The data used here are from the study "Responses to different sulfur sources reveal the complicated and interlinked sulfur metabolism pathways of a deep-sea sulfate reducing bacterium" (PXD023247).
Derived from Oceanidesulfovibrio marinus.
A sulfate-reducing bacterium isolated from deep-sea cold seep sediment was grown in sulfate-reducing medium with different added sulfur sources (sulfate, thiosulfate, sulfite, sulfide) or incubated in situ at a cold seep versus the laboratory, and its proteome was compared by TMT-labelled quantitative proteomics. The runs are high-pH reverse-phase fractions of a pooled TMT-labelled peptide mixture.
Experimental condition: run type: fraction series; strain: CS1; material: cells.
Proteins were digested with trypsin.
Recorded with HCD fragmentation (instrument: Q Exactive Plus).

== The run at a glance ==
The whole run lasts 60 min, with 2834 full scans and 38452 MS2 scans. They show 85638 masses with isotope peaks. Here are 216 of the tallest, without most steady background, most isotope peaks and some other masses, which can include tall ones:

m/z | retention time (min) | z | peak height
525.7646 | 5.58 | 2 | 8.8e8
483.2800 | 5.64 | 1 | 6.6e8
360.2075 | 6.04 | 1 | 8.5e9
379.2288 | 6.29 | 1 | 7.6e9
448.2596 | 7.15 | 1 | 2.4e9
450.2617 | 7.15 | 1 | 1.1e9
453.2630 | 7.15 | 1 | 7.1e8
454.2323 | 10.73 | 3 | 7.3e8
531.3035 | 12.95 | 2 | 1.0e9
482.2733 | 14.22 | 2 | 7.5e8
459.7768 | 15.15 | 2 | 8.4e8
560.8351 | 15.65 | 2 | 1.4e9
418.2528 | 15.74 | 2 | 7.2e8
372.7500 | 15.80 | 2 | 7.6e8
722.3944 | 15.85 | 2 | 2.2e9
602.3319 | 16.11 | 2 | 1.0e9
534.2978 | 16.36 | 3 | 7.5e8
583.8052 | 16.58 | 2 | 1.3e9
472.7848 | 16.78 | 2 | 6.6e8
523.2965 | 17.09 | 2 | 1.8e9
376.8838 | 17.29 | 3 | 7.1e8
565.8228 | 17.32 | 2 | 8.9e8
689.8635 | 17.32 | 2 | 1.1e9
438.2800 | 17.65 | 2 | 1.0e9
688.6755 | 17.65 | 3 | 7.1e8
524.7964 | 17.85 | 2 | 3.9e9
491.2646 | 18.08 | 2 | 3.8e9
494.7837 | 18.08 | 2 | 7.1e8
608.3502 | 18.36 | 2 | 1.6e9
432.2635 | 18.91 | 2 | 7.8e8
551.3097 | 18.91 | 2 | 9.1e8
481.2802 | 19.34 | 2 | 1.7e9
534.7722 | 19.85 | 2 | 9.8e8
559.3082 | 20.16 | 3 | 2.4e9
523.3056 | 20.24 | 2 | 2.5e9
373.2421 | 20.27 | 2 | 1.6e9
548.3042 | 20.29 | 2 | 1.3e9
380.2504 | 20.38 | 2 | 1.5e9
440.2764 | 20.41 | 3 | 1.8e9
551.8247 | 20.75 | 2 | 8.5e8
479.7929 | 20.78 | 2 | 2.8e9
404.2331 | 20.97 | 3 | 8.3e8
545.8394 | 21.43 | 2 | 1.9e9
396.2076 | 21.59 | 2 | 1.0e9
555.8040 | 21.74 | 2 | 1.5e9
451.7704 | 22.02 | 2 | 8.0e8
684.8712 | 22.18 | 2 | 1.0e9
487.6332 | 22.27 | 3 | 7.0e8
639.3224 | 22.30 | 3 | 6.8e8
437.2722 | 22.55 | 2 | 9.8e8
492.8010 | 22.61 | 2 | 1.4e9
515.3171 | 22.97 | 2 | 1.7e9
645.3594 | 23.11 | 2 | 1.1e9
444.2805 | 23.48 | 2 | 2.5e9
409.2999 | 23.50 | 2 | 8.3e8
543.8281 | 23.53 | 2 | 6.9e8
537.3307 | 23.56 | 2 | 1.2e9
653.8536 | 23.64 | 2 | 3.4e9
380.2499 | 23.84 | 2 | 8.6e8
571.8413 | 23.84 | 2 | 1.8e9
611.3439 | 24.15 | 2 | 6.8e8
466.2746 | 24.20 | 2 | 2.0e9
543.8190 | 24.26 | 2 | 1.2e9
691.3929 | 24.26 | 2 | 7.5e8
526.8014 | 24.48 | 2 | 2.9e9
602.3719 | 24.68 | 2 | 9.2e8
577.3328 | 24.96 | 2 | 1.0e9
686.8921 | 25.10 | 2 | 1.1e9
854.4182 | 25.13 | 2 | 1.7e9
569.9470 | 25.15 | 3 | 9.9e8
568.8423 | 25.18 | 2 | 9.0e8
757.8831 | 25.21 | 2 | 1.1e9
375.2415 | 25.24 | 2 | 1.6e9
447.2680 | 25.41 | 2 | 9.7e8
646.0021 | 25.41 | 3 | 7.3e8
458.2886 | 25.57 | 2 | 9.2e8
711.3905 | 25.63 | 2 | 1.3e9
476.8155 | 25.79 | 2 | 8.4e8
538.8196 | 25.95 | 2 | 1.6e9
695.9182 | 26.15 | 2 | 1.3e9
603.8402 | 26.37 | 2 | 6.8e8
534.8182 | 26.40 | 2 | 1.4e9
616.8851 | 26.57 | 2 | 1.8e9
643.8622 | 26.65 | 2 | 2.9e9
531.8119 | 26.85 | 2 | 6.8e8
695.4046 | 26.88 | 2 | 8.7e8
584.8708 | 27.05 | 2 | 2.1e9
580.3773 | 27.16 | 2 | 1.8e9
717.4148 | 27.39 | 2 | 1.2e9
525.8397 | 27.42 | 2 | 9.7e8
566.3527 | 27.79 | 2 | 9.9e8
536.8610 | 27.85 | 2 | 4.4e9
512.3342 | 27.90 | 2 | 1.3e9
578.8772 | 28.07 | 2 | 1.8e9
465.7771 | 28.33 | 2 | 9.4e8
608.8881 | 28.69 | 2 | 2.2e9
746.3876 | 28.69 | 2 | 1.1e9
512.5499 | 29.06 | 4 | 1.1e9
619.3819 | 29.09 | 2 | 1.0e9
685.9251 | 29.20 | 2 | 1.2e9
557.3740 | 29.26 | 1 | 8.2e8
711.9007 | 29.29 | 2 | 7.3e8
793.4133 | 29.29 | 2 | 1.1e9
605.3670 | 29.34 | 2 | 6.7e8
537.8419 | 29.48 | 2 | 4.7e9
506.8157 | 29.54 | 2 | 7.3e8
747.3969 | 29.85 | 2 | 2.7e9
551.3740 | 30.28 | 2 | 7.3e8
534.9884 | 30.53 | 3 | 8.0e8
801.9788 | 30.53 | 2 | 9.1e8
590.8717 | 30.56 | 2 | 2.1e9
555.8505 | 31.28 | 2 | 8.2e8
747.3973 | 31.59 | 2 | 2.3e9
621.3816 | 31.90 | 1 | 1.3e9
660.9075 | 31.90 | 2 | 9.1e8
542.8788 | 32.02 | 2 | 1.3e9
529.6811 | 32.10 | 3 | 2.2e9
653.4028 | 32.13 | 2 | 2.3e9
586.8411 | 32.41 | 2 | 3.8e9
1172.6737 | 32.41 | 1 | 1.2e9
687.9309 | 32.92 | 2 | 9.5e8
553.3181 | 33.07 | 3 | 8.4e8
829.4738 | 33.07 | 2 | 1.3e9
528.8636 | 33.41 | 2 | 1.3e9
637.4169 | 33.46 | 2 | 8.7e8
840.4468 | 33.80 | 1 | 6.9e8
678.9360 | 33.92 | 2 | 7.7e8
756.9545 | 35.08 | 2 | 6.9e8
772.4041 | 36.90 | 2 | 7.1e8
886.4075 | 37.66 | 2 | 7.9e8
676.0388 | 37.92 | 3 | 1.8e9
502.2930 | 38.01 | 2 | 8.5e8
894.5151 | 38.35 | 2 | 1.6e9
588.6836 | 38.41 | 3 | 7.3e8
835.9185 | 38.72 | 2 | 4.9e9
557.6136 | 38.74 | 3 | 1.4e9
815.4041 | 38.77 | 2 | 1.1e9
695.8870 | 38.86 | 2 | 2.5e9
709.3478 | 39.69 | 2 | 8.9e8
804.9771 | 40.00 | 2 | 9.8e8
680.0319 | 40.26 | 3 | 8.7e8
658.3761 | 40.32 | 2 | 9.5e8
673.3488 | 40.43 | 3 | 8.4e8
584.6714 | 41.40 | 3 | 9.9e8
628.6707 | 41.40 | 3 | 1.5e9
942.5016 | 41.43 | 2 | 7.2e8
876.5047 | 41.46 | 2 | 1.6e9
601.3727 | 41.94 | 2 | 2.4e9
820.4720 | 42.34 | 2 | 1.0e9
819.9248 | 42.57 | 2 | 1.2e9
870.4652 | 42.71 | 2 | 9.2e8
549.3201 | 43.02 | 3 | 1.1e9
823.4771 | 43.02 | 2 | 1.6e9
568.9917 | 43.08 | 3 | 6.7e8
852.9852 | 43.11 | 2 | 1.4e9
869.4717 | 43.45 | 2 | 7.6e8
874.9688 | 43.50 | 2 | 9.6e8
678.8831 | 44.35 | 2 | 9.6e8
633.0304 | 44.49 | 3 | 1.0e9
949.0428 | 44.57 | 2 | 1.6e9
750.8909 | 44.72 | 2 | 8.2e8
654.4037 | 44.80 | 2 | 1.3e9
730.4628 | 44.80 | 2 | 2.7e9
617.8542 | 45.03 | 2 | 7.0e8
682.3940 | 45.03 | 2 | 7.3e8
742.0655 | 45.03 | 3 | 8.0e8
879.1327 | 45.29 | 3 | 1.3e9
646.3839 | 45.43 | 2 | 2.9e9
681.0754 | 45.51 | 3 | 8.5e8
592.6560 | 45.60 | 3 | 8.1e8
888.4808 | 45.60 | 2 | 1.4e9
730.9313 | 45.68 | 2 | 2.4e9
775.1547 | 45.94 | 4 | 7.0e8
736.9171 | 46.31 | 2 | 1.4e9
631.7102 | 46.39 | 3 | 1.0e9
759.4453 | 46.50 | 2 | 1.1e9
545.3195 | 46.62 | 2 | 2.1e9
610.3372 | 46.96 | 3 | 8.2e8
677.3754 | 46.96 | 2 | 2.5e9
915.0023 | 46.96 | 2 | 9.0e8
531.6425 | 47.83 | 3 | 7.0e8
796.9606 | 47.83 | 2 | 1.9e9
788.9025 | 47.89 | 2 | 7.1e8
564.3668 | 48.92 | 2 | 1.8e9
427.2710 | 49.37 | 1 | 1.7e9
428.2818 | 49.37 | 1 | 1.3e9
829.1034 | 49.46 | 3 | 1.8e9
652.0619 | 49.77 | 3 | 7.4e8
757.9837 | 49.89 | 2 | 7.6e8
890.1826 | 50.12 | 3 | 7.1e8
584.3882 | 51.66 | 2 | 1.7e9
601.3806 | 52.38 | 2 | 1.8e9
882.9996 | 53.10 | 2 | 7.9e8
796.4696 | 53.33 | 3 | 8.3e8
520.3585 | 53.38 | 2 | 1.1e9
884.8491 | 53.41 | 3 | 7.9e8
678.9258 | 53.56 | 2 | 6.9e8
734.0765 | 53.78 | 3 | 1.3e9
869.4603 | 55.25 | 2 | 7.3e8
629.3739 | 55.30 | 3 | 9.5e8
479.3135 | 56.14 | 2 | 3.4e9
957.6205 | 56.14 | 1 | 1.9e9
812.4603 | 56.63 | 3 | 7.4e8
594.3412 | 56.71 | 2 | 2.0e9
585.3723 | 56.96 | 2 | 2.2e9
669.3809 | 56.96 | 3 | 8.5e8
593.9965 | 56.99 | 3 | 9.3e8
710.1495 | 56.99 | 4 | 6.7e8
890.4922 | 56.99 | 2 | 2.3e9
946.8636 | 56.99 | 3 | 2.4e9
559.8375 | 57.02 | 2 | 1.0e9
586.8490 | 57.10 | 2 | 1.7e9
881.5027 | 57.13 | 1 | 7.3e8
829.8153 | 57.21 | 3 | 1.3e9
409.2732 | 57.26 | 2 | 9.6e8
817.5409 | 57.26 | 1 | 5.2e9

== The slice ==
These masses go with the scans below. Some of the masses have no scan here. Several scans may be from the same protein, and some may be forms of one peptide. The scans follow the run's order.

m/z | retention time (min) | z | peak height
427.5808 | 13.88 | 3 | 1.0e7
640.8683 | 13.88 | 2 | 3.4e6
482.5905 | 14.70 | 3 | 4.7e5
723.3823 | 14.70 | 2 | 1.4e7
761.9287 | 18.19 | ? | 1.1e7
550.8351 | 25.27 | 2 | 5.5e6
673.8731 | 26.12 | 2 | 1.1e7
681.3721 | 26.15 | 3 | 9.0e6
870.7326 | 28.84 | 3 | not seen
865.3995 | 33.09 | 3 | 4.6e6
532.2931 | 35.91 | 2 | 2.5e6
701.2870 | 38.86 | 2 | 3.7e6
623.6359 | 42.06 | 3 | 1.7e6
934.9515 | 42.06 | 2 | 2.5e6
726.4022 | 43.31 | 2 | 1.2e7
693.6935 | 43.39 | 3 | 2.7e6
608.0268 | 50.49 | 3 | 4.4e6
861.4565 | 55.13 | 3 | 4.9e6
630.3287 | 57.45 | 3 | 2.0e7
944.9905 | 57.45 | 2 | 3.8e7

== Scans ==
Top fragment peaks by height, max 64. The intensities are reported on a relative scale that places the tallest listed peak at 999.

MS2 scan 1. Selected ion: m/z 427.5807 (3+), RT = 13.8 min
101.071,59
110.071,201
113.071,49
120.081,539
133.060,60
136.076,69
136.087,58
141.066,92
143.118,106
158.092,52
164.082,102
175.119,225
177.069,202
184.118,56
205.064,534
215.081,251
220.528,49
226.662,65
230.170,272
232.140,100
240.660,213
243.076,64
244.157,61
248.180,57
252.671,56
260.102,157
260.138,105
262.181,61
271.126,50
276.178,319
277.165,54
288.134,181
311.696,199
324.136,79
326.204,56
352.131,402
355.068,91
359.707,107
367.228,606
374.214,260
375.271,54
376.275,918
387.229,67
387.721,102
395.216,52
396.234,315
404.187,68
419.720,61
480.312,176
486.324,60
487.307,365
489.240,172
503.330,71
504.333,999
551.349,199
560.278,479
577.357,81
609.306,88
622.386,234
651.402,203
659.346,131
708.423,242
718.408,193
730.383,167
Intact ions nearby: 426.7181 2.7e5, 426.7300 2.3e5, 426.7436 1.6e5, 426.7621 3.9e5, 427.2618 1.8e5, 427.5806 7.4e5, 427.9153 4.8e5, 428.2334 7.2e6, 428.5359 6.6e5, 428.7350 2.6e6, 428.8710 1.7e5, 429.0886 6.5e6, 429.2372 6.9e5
Candidates, best first:
  [+229.1629]-HLAAVADQAR (99%)
Labelled peaks: immonium Q at 101.071; immonium H at 110.071; y1-NH3 at 158.092; y1 at 175.119; b1^2 at 184.118; whole tag at 230.170; b2^2 at 240.660; b3^2 at 276.178; b4^2 at 311.696; b1 at 367.228; y3 at 374.214; b2 at 480.312; y4 at 489.240; b3 at 551.349; y5 at 560.278; b4 at 622.386; y6 at 659.346; y7 at 730.383

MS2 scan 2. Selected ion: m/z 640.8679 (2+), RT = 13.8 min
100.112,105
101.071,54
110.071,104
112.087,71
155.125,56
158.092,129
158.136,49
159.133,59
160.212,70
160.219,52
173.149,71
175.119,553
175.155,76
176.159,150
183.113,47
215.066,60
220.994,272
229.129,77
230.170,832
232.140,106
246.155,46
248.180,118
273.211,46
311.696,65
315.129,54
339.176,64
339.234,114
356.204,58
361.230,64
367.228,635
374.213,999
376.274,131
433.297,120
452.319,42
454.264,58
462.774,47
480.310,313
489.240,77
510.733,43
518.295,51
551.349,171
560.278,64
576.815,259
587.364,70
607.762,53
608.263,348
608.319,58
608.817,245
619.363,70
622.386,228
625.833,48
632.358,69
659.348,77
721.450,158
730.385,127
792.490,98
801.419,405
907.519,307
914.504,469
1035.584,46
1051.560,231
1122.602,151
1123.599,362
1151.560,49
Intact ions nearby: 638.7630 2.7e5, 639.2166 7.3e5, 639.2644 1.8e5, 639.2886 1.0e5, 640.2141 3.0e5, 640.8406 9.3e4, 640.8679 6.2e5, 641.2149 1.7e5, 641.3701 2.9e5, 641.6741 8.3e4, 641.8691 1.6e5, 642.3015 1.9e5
The same neutral mass as scan 1, at another charge and at about the same time. Recurring here: scan 1's b3, b4, y1, y3, y4, y5, y6 and y7.
Candidates, best first:
  [+229.1629]-HLAAVADQAR (99%)
Labelled peaks: immonium Q at 101.071; immonium H at 110.071; immonium R-NH3 at 112.087; y1-NH3 at 158.092; y1 at 175.119; y2-NH3 at 229.129; whole tag at 230.170; y2 at 246.155; int. ADQ at 315.129; a1 at 339.234; y3-H2O at 356.204; b5^2 at 361.230; b1 at 367.228; y3 at 374.213; a2 at 452.319; b7^2 at 454.264; b2 at 480.310; y4 at 489.240; b8^2 at 518.295; b3 at 551.349; y5 at 560.278; b4 at 622.386; precursor-NH3^2 at 632.358; y6 at 659.348; b5 at 721.450; y7 at 730.385; b6 at 792.490; y8 at 801.419; b7 at 907.519; y9 at 914.504; b8 at 1035.584

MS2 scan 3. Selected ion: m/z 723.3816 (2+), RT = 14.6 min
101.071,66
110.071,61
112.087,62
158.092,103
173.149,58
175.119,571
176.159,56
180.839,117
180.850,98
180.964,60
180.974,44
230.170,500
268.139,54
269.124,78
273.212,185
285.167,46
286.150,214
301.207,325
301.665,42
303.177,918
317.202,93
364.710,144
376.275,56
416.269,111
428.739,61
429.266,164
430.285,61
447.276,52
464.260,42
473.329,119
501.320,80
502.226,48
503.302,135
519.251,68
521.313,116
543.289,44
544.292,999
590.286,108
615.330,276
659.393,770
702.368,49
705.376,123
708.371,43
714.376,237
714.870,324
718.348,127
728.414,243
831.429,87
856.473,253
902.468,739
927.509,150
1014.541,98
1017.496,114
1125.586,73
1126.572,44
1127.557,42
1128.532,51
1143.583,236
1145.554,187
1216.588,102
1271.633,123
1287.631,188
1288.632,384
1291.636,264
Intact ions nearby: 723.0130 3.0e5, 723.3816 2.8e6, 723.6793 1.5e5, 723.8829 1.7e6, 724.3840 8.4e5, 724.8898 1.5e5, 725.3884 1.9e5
Candidates, best first:
  [+229.1629]-AQDALQASEQR (99%)
Labelled peaks: immonium Q at 101.071; immonium R-NH3 at 112.087; y1-NH3 at 158.092; y1 at 175.119; whole tag at 230.170; a1 at 273.212; y2-H2O at 285.167; y2-NH3 at 286.150; b1 at 301.207; y2 at 303.177; b2 at 429.266; y4-NH3 at 502.226; y4 at 519.251; b3 at 544.292; y5 at 590.286; b4 at 615.330; precursor-H2O^2 at 714.376; precursor-NH3^2 at 714.870; y6 at 718.348; b5 at 728.414; y7 at 831.429; b6 at 856.473; y8 at 902.468; b7 at 927.509; b8 at 1014.541; y9 at 1017.496; y10-NH3 at 1128.532; b9 at 1143.583; y10 at 1145.554; b10 at 1271.633

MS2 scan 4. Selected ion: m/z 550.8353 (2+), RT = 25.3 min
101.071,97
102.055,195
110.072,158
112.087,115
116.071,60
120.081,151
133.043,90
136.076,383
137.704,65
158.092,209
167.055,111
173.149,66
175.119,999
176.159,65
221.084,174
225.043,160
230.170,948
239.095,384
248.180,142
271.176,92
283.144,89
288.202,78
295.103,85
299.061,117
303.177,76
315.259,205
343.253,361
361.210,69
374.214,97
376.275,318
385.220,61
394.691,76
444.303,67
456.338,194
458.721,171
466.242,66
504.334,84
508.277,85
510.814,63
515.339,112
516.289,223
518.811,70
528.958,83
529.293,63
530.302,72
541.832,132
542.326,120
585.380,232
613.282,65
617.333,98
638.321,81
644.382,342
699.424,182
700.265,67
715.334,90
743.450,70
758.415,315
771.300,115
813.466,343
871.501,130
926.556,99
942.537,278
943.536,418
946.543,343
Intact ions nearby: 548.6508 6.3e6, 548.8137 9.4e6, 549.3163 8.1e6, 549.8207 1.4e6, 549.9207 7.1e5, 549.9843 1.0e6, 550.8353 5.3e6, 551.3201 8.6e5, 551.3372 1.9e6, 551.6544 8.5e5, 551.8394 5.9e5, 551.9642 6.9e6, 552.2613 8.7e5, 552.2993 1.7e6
Candidates, best first:
  [+229.1629]-IIENNLR (99%)
Labelled peaks: immonium E at 102.055; immonium R-NH3 at 112.087; y1-NH3 at 158.092; y1 at 175.119; whole tag at 230.170; y2-NH3 at 271.176; y2 at 288.202; a1 at 315.259; b1 at 343.253; y3-NH3 at 385.220; b2 at 456.338; y4 at 516.289; precursor-H2O^2 at 541.832; precursor-NH3^2 at 542.326; b3 at 585.380; b4 at 699.424; y6 at 758.415; b5 at 813.466; b6 at 926.556

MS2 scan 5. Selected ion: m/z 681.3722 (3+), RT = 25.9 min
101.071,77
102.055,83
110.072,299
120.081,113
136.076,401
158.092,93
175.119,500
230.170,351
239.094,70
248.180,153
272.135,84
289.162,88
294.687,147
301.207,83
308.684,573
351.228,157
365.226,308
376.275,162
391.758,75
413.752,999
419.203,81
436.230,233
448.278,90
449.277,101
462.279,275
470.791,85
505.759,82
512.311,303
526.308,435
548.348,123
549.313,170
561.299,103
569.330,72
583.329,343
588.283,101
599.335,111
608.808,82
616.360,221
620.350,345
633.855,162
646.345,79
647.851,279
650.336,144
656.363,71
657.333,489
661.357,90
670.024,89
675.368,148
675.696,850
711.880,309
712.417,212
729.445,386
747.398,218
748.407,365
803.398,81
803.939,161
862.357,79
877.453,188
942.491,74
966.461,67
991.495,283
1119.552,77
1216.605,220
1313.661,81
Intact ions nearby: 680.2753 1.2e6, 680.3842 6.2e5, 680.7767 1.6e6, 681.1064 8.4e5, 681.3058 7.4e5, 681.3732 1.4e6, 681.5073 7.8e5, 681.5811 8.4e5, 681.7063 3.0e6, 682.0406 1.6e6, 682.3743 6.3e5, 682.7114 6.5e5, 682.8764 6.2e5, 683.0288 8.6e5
Candidates, best first:
  [+229.1629]-RTELPPQNEQAIFNR (99%)
Labelled peaks: immonium Q at 101.071; immonium E at 102.055; immonium F at 120.081; y1-NH3 at 158.092; y1 at 175.119; whole tag at 230.170; y2-NH3 at 272.135; y2 at 289.162; b3^2 at 308.684; b4^2 at 365.226; b5^2 at 413.752; y3-NH3 at 419.203; y3 at 436.230; b6^2 at 462.279; b7^2 at 526.308; y4 at 549.313; b8^2 at 583.329; b3-NH3 at 599.335; y10^2 at 608.808; b3 at 616.360; y5 at 620.350; b9^2 at 647.851; y11^2 at 657.333; precursor-H2O^3 at 675.368; precursor-NH3^3 at 675.696; b10^2 at 711.880; b4-NH3 at 712.417; b4 at 729.445; b11^2 at 747.398; y6 at 748.407; b12^2 at 803.939; y7 at 877.453; y8 at 991.495; y9 at 1119.552; y10 at 1216.605; y11 at 1313.661

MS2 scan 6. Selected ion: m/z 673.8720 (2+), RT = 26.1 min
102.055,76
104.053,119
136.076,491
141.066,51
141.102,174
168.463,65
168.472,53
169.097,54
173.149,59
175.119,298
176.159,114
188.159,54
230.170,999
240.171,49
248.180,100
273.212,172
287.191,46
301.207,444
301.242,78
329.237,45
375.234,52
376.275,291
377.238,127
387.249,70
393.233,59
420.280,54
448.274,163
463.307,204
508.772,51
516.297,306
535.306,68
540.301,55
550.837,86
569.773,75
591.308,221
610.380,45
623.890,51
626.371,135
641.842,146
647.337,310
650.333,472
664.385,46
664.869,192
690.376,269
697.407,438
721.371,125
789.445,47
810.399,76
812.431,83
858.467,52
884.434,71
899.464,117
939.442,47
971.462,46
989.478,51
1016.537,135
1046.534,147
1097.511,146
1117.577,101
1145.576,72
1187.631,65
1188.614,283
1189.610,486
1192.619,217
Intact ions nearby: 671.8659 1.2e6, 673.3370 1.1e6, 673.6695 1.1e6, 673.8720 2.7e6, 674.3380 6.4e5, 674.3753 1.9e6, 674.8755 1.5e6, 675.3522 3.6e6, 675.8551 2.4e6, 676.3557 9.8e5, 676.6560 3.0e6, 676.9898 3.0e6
Candidates, best first:
  [+229.1629]-AFSDAYSK[+229.1629] (99%)
Labelled peaks: immonium Y at 136.076; whole tag at 230.170; a1 at 273.212; b1 at 301.207; y1 at 376.275; a2 at 420.280; b2 at 448.274; y2 at 463.307; b3 at 535.306; y3 at 626.371; b4 at 650.333; precursor-H2O^2 at 664.869; y4 at 697.407; b5 at 721.371; y5 at 812.431; b6 at 884.434; y6 at 899.464; b7 at 971.462; y7 at 1046.534

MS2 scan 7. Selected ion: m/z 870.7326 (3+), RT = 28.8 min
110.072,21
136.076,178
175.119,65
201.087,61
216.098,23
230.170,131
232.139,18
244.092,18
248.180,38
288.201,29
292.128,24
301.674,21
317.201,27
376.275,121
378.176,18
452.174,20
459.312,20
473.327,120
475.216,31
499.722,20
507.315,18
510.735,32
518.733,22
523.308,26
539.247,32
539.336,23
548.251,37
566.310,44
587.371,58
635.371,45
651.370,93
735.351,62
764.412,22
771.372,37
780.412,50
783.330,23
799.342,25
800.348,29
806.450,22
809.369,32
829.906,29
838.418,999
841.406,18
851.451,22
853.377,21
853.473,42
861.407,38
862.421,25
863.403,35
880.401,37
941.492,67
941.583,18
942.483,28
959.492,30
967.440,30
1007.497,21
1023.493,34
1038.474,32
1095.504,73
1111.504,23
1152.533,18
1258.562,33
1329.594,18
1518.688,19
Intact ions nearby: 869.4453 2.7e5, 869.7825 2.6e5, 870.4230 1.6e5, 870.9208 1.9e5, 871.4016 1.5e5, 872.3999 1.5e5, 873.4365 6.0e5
Candidates, best first:
  [+229.1629]-MESTMASAGYAEEGDAEGAM[+15.9949]K[+229.1629] (99%)
Labelled peaks: immonium Y at 136.076; int. SAG at 216.098; whole tag at 230.170; int. GDA at 244.092; int. AGY at 292.128; y1 at 376.275; y2-CH4SO at 459.312; y2 at 523.308; y4-CH4SO at 587.371; y4 at 651.370; y5 at 780.412; b5 at 809.369; y6 at 851.451; b6 at 880.401; y8-CH4SO at 959.492; b7 at 967.440; y8 at 1023.493; b8 at 1038.474; b9 at 1095.504; y9 at 1152.533; b10 at 1258.562; b11 at 1329.594

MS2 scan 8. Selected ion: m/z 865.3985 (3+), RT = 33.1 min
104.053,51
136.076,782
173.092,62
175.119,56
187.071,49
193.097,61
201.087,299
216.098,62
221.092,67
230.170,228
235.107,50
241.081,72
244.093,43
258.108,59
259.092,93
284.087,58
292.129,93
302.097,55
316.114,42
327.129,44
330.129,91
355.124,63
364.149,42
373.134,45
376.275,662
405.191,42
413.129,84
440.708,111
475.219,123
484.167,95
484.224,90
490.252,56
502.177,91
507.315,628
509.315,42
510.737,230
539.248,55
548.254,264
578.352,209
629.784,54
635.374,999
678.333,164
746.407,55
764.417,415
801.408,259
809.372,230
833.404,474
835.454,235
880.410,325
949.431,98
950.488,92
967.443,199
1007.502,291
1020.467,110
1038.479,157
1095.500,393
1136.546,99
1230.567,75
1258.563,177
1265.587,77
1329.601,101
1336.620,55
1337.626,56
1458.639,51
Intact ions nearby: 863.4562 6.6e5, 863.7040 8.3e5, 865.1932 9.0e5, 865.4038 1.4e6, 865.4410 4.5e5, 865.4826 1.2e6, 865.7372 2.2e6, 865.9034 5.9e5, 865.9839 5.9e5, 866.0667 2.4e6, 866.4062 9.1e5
Against scan 7, this peptide measures about 16.00 Da lighter. Shared peaks include scan 7's b5, b6, b7, b8, b9, b10, b11 and y1. Moved by the same mass: that scan's y2 to 507.315, y4 to 635.374, y5 to 764.417, y6 to 835.454, y8 to 1007.502.
Candidates, best first:
  [+229.1629]-MESTMASAGYAEEGDAEGAMK[+229.1629] (99%)
Labelled peaks: immonium M at 104.053; immonium Y at 136.076; int. AE-CO at 173.092; int. EG at 187.071; int. GY-CO at 193.097; int. AE at 201.087; int. SAG at 216.098; int. GY at 221.092; whole tag at 230.170; int. YA at 235.107; int. EE-H2O at 241.081; int. GDA at 244.093; int. AEG at 258.108; int. EE at 259.092; int. EGD-H2O at 284.087; int. AGY at 292.129; int. EGD at 302.097; int. EEG at 316.114; int. AEE at 330.129; int. YAE at 364.149; int. EGDA at 373.134; y1 at 376.275; b2 at 490.252; y2 at 507.315; y3 at 578.352; y4 at 635.374; b4 at 678.333; y5-H2O at 746.407; y5 at 764.417; b5 at 809.372; y6 at 835.454; b6 at 880.410; b7-H2O at 949.431; y7 at 950.488; b7 at 967.443; y8 at 1007.502; b8-H2O at 1020.467; b8 at 1038.479; b9 at 1095.500; y9 at 1136.546; a10 at 1230.567; b10 at 1258.563; y10 at 1265.587; b11 at 1329.601; y11 at 1336.620; y11 M+1 at 1337.626; b12 at 1458.639

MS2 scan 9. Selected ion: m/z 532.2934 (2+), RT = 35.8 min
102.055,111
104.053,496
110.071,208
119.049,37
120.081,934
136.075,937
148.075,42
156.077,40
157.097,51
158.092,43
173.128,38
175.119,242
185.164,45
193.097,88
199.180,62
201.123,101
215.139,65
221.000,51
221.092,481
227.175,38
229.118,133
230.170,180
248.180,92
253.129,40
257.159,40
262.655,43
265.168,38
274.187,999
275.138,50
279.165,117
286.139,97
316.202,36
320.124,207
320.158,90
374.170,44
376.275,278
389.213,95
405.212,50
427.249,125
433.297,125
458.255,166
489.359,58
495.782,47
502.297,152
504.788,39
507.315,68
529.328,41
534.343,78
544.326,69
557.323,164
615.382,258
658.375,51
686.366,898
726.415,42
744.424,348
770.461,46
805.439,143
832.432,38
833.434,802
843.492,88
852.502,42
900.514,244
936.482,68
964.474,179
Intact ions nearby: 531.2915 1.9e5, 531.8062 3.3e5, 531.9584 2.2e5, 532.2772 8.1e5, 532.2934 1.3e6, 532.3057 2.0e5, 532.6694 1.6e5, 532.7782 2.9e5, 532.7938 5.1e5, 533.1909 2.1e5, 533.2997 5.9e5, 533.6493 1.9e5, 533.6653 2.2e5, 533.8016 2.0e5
Candidates, best first:
  YGVELLDVR (99%)
Labelled peaks: immonium E at 102.055; immonium Y at 136.075; y1-NH3 at 158.092; y1 at 175.119; a2 at 193.097; b2 at 221.092; y2-NH3 at 257.159; y2 at 274.187; int. GVE at 286.139; b3 at 320.158; y3 at 389.213; y4 at 502.297; y5 at 615.382; y6-H2O at 726.415; y6 at 744.424; y7 at 843.492; y8 at 900.514

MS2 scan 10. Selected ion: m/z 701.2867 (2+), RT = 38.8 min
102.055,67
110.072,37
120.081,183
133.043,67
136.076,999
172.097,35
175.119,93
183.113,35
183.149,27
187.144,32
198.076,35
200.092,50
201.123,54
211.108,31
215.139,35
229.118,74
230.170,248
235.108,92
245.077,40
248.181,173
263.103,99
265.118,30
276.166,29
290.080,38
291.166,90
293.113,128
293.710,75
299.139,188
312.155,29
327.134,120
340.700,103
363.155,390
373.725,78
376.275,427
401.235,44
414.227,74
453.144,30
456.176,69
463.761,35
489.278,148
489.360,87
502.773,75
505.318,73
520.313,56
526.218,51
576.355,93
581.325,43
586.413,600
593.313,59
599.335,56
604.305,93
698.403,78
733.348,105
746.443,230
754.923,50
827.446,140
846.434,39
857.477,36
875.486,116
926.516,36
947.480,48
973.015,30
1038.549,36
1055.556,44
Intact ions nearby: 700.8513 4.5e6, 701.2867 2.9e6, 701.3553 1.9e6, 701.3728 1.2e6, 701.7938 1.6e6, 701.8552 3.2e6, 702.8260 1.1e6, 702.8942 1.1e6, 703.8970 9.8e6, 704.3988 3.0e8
Candidates, best first: not identified

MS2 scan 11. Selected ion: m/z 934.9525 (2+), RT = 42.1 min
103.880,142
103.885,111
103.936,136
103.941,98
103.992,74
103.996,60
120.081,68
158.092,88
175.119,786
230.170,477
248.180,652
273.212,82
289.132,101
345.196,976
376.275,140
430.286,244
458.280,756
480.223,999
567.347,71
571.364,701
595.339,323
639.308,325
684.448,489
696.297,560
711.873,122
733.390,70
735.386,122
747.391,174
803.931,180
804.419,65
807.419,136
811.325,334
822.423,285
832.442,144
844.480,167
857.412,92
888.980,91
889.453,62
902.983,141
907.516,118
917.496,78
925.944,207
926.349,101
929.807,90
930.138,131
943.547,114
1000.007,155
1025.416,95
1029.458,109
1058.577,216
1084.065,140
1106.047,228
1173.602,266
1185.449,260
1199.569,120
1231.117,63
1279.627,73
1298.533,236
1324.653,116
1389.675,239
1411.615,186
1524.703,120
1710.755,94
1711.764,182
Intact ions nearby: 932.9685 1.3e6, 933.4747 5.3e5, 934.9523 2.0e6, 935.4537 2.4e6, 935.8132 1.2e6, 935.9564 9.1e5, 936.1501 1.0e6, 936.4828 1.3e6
Candidates, best first:
  [+229.1629]-DILLC[+57.0215]VDDTDSSMR (99%)
Labelled peaks: y1-NH3 at 158.092; y1 at 175.119; whole tag at 230.170; y2-NH3 at 289.132; b1 at 345.196; a2 at 430.286; b2 at 458.280; y4 at 480.223; b3 at 571.364; b4 at 684.448; y6 at 696.297; y7 at 811.325; b5 at 844.480; precursor-H2O^2 at 925.944; y8 at 926.349; b6 at 943.547; y9 at 1025.416; b7 at 1058.577; b8 at 1173.602; y10 at 1185.449; y11 at 1298.533; b10 at 1389.675; y12 at 1411.615; y13 at 1524.703

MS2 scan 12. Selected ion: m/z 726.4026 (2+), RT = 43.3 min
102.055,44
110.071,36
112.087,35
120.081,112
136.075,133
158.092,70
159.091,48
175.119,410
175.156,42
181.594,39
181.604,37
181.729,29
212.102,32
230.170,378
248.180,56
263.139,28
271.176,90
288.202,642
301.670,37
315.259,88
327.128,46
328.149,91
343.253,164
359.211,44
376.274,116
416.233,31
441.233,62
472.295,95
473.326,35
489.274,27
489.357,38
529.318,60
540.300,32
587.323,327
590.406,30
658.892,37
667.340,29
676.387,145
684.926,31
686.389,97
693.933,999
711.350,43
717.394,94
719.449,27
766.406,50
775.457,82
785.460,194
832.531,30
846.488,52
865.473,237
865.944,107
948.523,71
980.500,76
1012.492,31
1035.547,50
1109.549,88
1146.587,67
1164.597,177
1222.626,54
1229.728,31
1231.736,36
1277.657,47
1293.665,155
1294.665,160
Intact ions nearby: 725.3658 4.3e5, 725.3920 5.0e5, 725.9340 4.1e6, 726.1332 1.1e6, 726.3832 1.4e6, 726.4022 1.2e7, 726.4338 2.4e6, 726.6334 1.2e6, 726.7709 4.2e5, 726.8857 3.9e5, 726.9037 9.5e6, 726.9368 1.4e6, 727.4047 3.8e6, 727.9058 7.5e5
Candidates, best first:
  [+229.1629]-LEDVVYSELR (99%)
Labelled peaks: immonium E at 102.055; immonium R-NH3 at 112.087; immonium Y at 136.075; y1-NH3 at 158.092; y1 at 175.119; whole tag at 230.170; int. VY at 263.139; y2-NH3 at 271.176; y2 at 288.202; a1 at 315.259; b1 at 343.253; b2 at 472.295; b3 at 587.323; y5 at 667.340; b4 at 686.389; precursor-H2O^2 at 717.394; y6 at 766.406; b5 at 785.460; y7 at 865.473; b6 at 948.523; y8 at 980.500; b7 at 1035.547; y9 at 1109.549; b8-H2O at 1146.587; b8 at 1164.597

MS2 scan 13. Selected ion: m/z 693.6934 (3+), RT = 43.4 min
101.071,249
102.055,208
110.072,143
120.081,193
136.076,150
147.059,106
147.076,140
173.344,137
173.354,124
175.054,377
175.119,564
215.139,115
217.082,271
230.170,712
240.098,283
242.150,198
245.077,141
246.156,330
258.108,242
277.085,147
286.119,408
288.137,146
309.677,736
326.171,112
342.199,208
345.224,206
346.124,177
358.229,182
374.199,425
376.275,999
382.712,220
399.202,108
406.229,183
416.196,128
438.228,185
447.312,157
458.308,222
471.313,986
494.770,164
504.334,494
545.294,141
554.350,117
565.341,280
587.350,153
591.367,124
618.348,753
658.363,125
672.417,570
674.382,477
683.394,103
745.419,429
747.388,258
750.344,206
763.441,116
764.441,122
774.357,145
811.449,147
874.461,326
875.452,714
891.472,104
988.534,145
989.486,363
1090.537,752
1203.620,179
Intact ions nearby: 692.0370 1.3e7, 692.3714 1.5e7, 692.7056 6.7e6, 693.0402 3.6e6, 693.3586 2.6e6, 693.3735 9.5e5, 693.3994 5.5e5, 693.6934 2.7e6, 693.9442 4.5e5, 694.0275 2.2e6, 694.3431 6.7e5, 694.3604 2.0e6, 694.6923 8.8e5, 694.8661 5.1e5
Candidates, best first:
  [+229.1629]-GAIM[+15.9949]EQITDEASELVAR with an M+1 precursor (99%)
Labelled peaks: immonium Q at 101.071; immonium E at 102.055; y1 at 175.119; whole tag at 230.170; y2 at 246.156; int. ELV at 342.199; y3 at 345.224; int. TDE at 346.124; b2 at 358.229; y4 at 458.308; b3 at 471.313; b4-CH4SO at 554.350; y5 at 587.350; b4 at 618.348; y6 at 674.382; b5-CH4SO at 683.394; y7 at 745.419; b5 at 747.388; b6-CH4SO at 811.449; y8 at 874.461; b6 at 875.452; b7 at 988.534; y9 at 989.486; y10 at 1090.537; y11 at 1203.620

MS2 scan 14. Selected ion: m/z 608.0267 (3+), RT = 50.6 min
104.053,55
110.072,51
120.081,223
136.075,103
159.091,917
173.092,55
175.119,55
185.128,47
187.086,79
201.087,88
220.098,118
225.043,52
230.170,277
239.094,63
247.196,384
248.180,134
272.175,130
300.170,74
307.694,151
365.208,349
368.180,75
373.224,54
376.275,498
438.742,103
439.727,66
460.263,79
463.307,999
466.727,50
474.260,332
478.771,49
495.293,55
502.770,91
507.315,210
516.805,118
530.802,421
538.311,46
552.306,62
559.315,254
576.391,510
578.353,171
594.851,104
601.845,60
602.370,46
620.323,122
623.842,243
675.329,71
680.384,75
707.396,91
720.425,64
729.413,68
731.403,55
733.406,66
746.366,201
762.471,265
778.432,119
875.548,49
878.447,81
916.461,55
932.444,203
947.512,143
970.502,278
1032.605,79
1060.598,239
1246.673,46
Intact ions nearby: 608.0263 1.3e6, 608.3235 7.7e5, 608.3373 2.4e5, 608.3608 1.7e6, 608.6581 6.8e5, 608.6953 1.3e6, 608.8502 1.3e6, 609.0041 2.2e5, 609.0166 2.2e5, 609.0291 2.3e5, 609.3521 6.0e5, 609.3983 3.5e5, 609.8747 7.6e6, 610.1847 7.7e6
Candidates, best first:
  [+229.1629]-RIDDFALWISK[+229.1629] (99%)
Labelled peaks: immonium F at 120.081; immonium W at 159.091; int. AL at 185.128; whole tag at 230.170; int. LW-CO at 272.175; int. LW at 300.170; b3^2 at 307.694; b4^2 at 365.208; y4-NH3^2 at 373.224; y1 at 376.275; b5^2 at 438.742; y2 at 463.307; b6^2 at 474.260; b7^2 at 530.802; y3 at 576.391; b8^2 at 623.842; b9^2 at 680.384; b4 at 729.413; y4 at 762.471; y5 at 875.548; b6 at 947.512; a7 at 1032.605; b7 at 1060.598; b8 at 1246.673

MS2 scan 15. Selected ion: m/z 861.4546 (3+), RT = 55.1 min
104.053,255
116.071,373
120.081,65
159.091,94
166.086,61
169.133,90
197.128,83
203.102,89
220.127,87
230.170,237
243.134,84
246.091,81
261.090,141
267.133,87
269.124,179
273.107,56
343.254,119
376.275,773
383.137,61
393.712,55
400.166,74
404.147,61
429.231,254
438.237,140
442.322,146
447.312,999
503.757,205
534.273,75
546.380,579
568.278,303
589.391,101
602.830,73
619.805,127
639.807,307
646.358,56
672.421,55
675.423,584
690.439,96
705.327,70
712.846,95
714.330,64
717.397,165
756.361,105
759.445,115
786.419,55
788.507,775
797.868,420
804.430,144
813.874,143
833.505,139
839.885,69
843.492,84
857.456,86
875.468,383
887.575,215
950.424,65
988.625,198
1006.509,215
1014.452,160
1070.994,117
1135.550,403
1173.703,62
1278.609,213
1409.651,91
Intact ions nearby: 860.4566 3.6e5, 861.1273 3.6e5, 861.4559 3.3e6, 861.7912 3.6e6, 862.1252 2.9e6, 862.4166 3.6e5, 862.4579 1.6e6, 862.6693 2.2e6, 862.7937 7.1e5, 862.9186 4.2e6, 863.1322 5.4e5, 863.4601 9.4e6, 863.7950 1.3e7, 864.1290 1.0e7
Candidates, best first:
  [+229.1629]-VSETATAMEEMNATVIEVAK[+229.1629] (99%)
Labelled peaks: immonium M at 104.053; whole tag at 230.170; int. IE at 243.134; int. MN at 246.091; int. ME at 261.090; y1 at 376.275; y2 at 447.312; y3 at 546.380; b4 at 646.358; y4 at 675.423; b5 at 717.397; y5 at 788.507; y6 at 887.575; y7 at 988.625; y9 at 1173.703; b10 at 1278.609; b11 at 1409.651

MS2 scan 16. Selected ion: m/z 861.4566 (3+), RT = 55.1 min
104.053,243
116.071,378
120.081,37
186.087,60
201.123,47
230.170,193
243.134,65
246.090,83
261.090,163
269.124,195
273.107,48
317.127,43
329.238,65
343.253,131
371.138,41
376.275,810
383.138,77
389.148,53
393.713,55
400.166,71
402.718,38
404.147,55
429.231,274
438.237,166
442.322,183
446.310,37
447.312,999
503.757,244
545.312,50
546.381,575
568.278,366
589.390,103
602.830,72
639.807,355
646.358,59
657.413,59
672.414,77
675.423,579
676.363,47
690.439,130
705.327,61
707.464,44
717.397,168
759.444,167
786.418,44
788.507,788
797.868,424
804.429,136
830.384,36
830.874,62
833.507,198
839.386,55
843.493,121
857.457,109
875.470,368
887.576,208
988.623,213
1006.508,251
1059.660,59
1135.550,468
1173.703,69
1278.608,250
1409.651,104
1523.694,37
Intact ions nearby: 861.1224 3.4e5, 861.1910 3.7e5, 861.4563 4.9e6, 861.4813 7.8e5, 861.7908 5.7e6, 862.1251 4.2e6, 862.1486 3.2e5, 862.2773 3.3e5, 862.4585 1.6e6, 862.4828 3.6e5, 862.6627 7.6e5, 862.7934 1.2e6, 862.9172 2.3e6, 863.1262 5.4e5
Same precursor as scan 15 and at about the same time. The peaks in common include scan 15's y1, y2, y3, y4, y5, y6, y7 and y9.
Candidates, best first:
  [+229.1629]-VSETATAMEEMNATVIEVAK[+229.1629] (99%)
Labelled peaks: immonium M at 104.053; int. NA at 186.087; int. TV at 201.123; whole tag at 230.170; int. IE at 243.134; int. MN at 246.090; int. ME at 261.090; int. MNA at 317.127; b1 at 329.238; y1 at 376.275; y2 at 447.312; b3 at 545.312; y3 at 546.381; b4 at 646.358; y4-H2O at 657.413; y4 at 675.423; b5 at 717.397; y5 at 788.507; y6 at 887.576; y7 at 988.623; y8 at 1059.660; y9 at 1173.703; b10 at 1278.608; b11 at 1409.651; b12 at 1523.694

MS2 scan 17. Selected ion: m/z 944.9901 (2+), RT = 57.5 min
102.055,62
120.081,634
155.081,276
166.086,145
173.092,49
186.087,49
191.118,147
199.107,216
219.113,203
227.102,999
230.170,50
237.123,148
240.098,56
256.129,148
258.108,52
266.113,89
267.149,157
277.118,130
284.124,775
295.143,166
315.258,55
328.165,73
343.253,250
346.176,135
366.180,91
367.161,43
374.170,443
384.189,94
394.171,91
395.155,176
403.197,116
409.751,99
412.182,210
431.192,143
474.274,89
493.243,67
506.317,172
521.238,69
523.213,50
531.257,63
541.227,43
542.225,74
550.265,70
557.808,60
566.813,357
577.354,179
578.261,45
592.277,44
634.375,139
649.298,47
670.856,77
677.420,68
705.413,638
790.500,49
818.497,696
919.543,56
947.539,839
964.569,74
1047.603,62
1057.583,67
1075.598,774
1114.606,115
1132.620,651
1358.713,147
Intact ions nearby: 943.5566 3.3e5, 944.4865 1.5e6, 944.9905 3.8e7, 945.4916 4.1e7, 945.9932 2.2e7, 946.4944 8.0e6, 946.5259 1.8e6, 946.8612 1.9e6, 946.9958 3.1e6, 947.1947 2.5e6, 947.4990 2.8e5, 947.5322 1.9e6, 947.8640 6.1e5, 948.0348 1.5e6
Candidates, best first:
  [+229.1629]-IYAGALEQGPEFFAF (99%)
Labelled peaks: immonium E at 102.055; immonium F at 120.081; int. GP at 155.081; y1 at 166.086; int. QG at 186.087; int. PE-CO at 199.107; y2-H2O at 219.113; int. PE at 227.102; whole tag at 230.170; y2 at 237.123; int. EQ-H2O at 240.098; int. EQ at 258.108; int. GPE-H2O at 266.113; int. FF-CO at 267.149; int. EF at 277.118; int. GPE at 284.124; int. FF at 295.143; a1 at 315.258; b1 at 343.253; y3-H2O at 366.180; int. PEF at 374.170; y3 at 384.189; int. EQGP at 412.182; int. GPEF at 431.192; b2 at 506.317; int. PEFF at 521.238; y4 at 531.257; b3 at 577.354; int. PEFFA at 592.277; b4 at 634.375; a5 at 677.420; b5 at 705.413; a6 at 790.500; b6 at 818.497; a7 at 919.543; b7 at 947.539; a8 at 1047.603; b8-H2O at 1057.583; b8 at 1075.598; b9-H2O at 1114.606; b9 at 1132.620; b11 at 1358.713

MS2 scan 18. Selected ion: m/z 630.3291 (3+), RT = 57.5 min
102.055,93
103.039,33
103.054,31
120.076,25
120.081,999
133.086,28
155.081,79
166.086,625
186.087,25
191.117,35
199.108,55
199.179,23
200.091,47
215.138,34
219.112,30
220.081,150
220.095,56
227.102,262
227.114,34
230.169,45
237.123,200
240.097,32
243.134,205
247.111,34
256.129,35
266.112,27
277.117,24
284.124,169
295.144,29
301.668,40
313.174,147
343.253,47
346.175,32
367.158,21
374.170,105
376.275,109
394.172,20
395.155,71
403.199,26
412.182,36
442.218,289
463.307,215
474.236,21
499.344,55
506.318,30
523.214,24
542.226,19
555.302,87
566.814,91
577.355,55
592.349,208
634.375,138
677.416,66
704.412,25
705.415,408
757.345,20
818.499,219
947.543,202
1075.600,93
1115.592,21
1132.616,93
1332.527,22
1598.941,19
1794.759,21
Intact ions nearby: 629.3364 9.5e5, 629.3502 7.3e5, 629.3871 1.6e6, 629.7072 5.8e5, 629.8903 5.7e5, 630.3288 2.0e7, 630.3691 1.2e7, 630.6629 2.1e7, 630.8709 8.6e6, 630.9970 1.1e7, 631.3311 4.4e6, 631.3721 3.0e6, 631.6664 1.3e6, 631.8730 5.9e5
Same neutral mass as scan 17, in a different charge state and at about the same time. Recurring here: scan 17's b4, b5, b6, b7, b8, b9, y1 and y2.
Candidates, best first:
  [+229.1629]-IYAGALEQGPEFFAF (99%)
Labelled peaks: immonium E at 102.055; immonium F at 120.081; int. GP at 155.081; y1 at 166.086; int. QG at 186.087; int. PE-CO at 199.108; int. LE-CO at 215.138; y2-H2O at 219.112; int. PE at 227.102; whole tag at 230.169; y2 at 237.123; int. LE at 243.134; int. GPE-H2O at 266.112; int. EF at 277.117; int. GPE at 284.124; int. FF at 295.144; b1 at 343.253; int. PEF at 374.170; int. EQGP at 412.182; b2 at 506.318; b3 at 577.355; b4 at 634.375; a5 at 677.416; b5 at 705.415; y6 at 757.345; b6 at 818.499; b7 at 947.543; b8 at 1075.600; b9-NH3 at 1115.592; b9 at 1132.616

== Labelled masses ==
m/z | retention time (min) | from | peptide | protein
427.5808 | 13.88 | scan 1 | [+229.1629]-HLAAVADQAR | Sensory/regulatory protein RpfC (A0A6P1ZF91)
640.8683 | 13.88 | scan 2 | [+229.1629]-HLAAVADQAR | Sensory/regulatory protein RpfC (A0A6P1ZF91)
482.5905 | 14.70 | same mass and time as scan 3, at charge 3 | [+229.1629]-AQDALQASEQR | histidine kinase (A0ABX6NIN4)
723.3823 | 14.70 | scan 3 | [+229.1629]-AQDALQASEQR | histidine kinase (A0ABX6NIN4)
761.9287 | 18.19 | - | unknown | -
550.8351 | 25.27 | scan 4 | [+229.1629]-IIENNLR | histidine kinase (A0ABX6NIN4)
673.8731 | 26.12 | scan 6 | [+229.1629]-AFSDAYSK[+229.1629] | Sensory/regulatory protein RpfC (A0A6P1ZF91)
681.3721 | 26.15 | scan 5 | [+229.1629]-RTELPPQNEQAIFNR | hflC
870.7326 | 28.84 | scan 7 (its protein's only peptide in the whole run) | [+229.1629]-MESTMASAGYAEEGDAEGAM[+15.9949]K[+229.1629] | Response regulatory domain-containing protein (A0A6P1ZCV0) (rests on one peptide)
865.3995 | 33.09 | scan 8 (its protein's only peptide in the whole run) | [+229.1629]-MESTMASAGYAEEGDAEGAMK[+229.1629] | Response regulatory domain-containing protein (A0A6P1ZCV0) (rests on one peptide)
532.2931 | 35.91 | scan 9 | YGVELLDVR | hflC
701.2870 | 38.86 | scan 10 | unknown | -
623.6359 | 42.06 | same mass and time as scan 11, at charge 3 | [+229.1629]-DILLC[+57.0215]VDDTDSSMR | Universal stress protein (A0ABX6NB88)
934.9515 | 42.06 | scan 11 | [+229.1629]-DILLC[+57.0215]VDDTDSSMR | Universal stress protein (A0ABX6NB88)
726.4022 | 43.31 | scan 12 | [+229.1629]-LEDVVYSELR | hflC
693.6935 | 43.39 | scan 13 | [+229.1629]-GAIM[+15.9949]EQITDEASELVAR with an M+1 precursor | hflC
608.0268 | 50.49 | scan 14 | [+229.1629]-RIDDFALWISK[+229.1629] | Universal stress protein (A0ABX6NB88)
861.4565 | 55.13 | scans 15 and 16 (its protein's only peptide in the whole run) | [+229.1629]-VSETATAMEEMNATVIEVAK[+229.1629] | HAMP domain-containing protein (A0A6P1ZFS9) (rests on one peptide)
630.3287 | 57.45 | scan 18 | [+229.1629]-IYAGALEQGPEFFAF | hflC
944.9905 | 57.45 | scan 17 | [+229.1629]-IYAGALEQGPEFFAF | hflC

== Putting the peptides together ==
- Scans 1, 2 and 6: 2 peptides of Sensory/regulatory protein RpfC (DQK91_13645, A0A6P1ZF91). These scans cover residues 173-182 and 673-680 of its 1236 residues.
- Scans 3 and 4: 2 peptides of histidine kinase (E8L03_16570, A0ABX6NIN4). These scans cover residues 284-290 and 526-536 of its 903 residues.
- Scans 5, 9, 12, 13, 17 and 18: 5 peptides of Protein HflC (hflC, A0A6P1ZMA4). These scans cover residues 113-122, 139-164, 167-181 and 237-251 of its 281 residues.
- Scans 11 and 14: 2 peptides of Universal stress protein (E8L03_01150, A0ABX6NB88). These scans cover residues 163-176 and 281-291 of its 291 residues.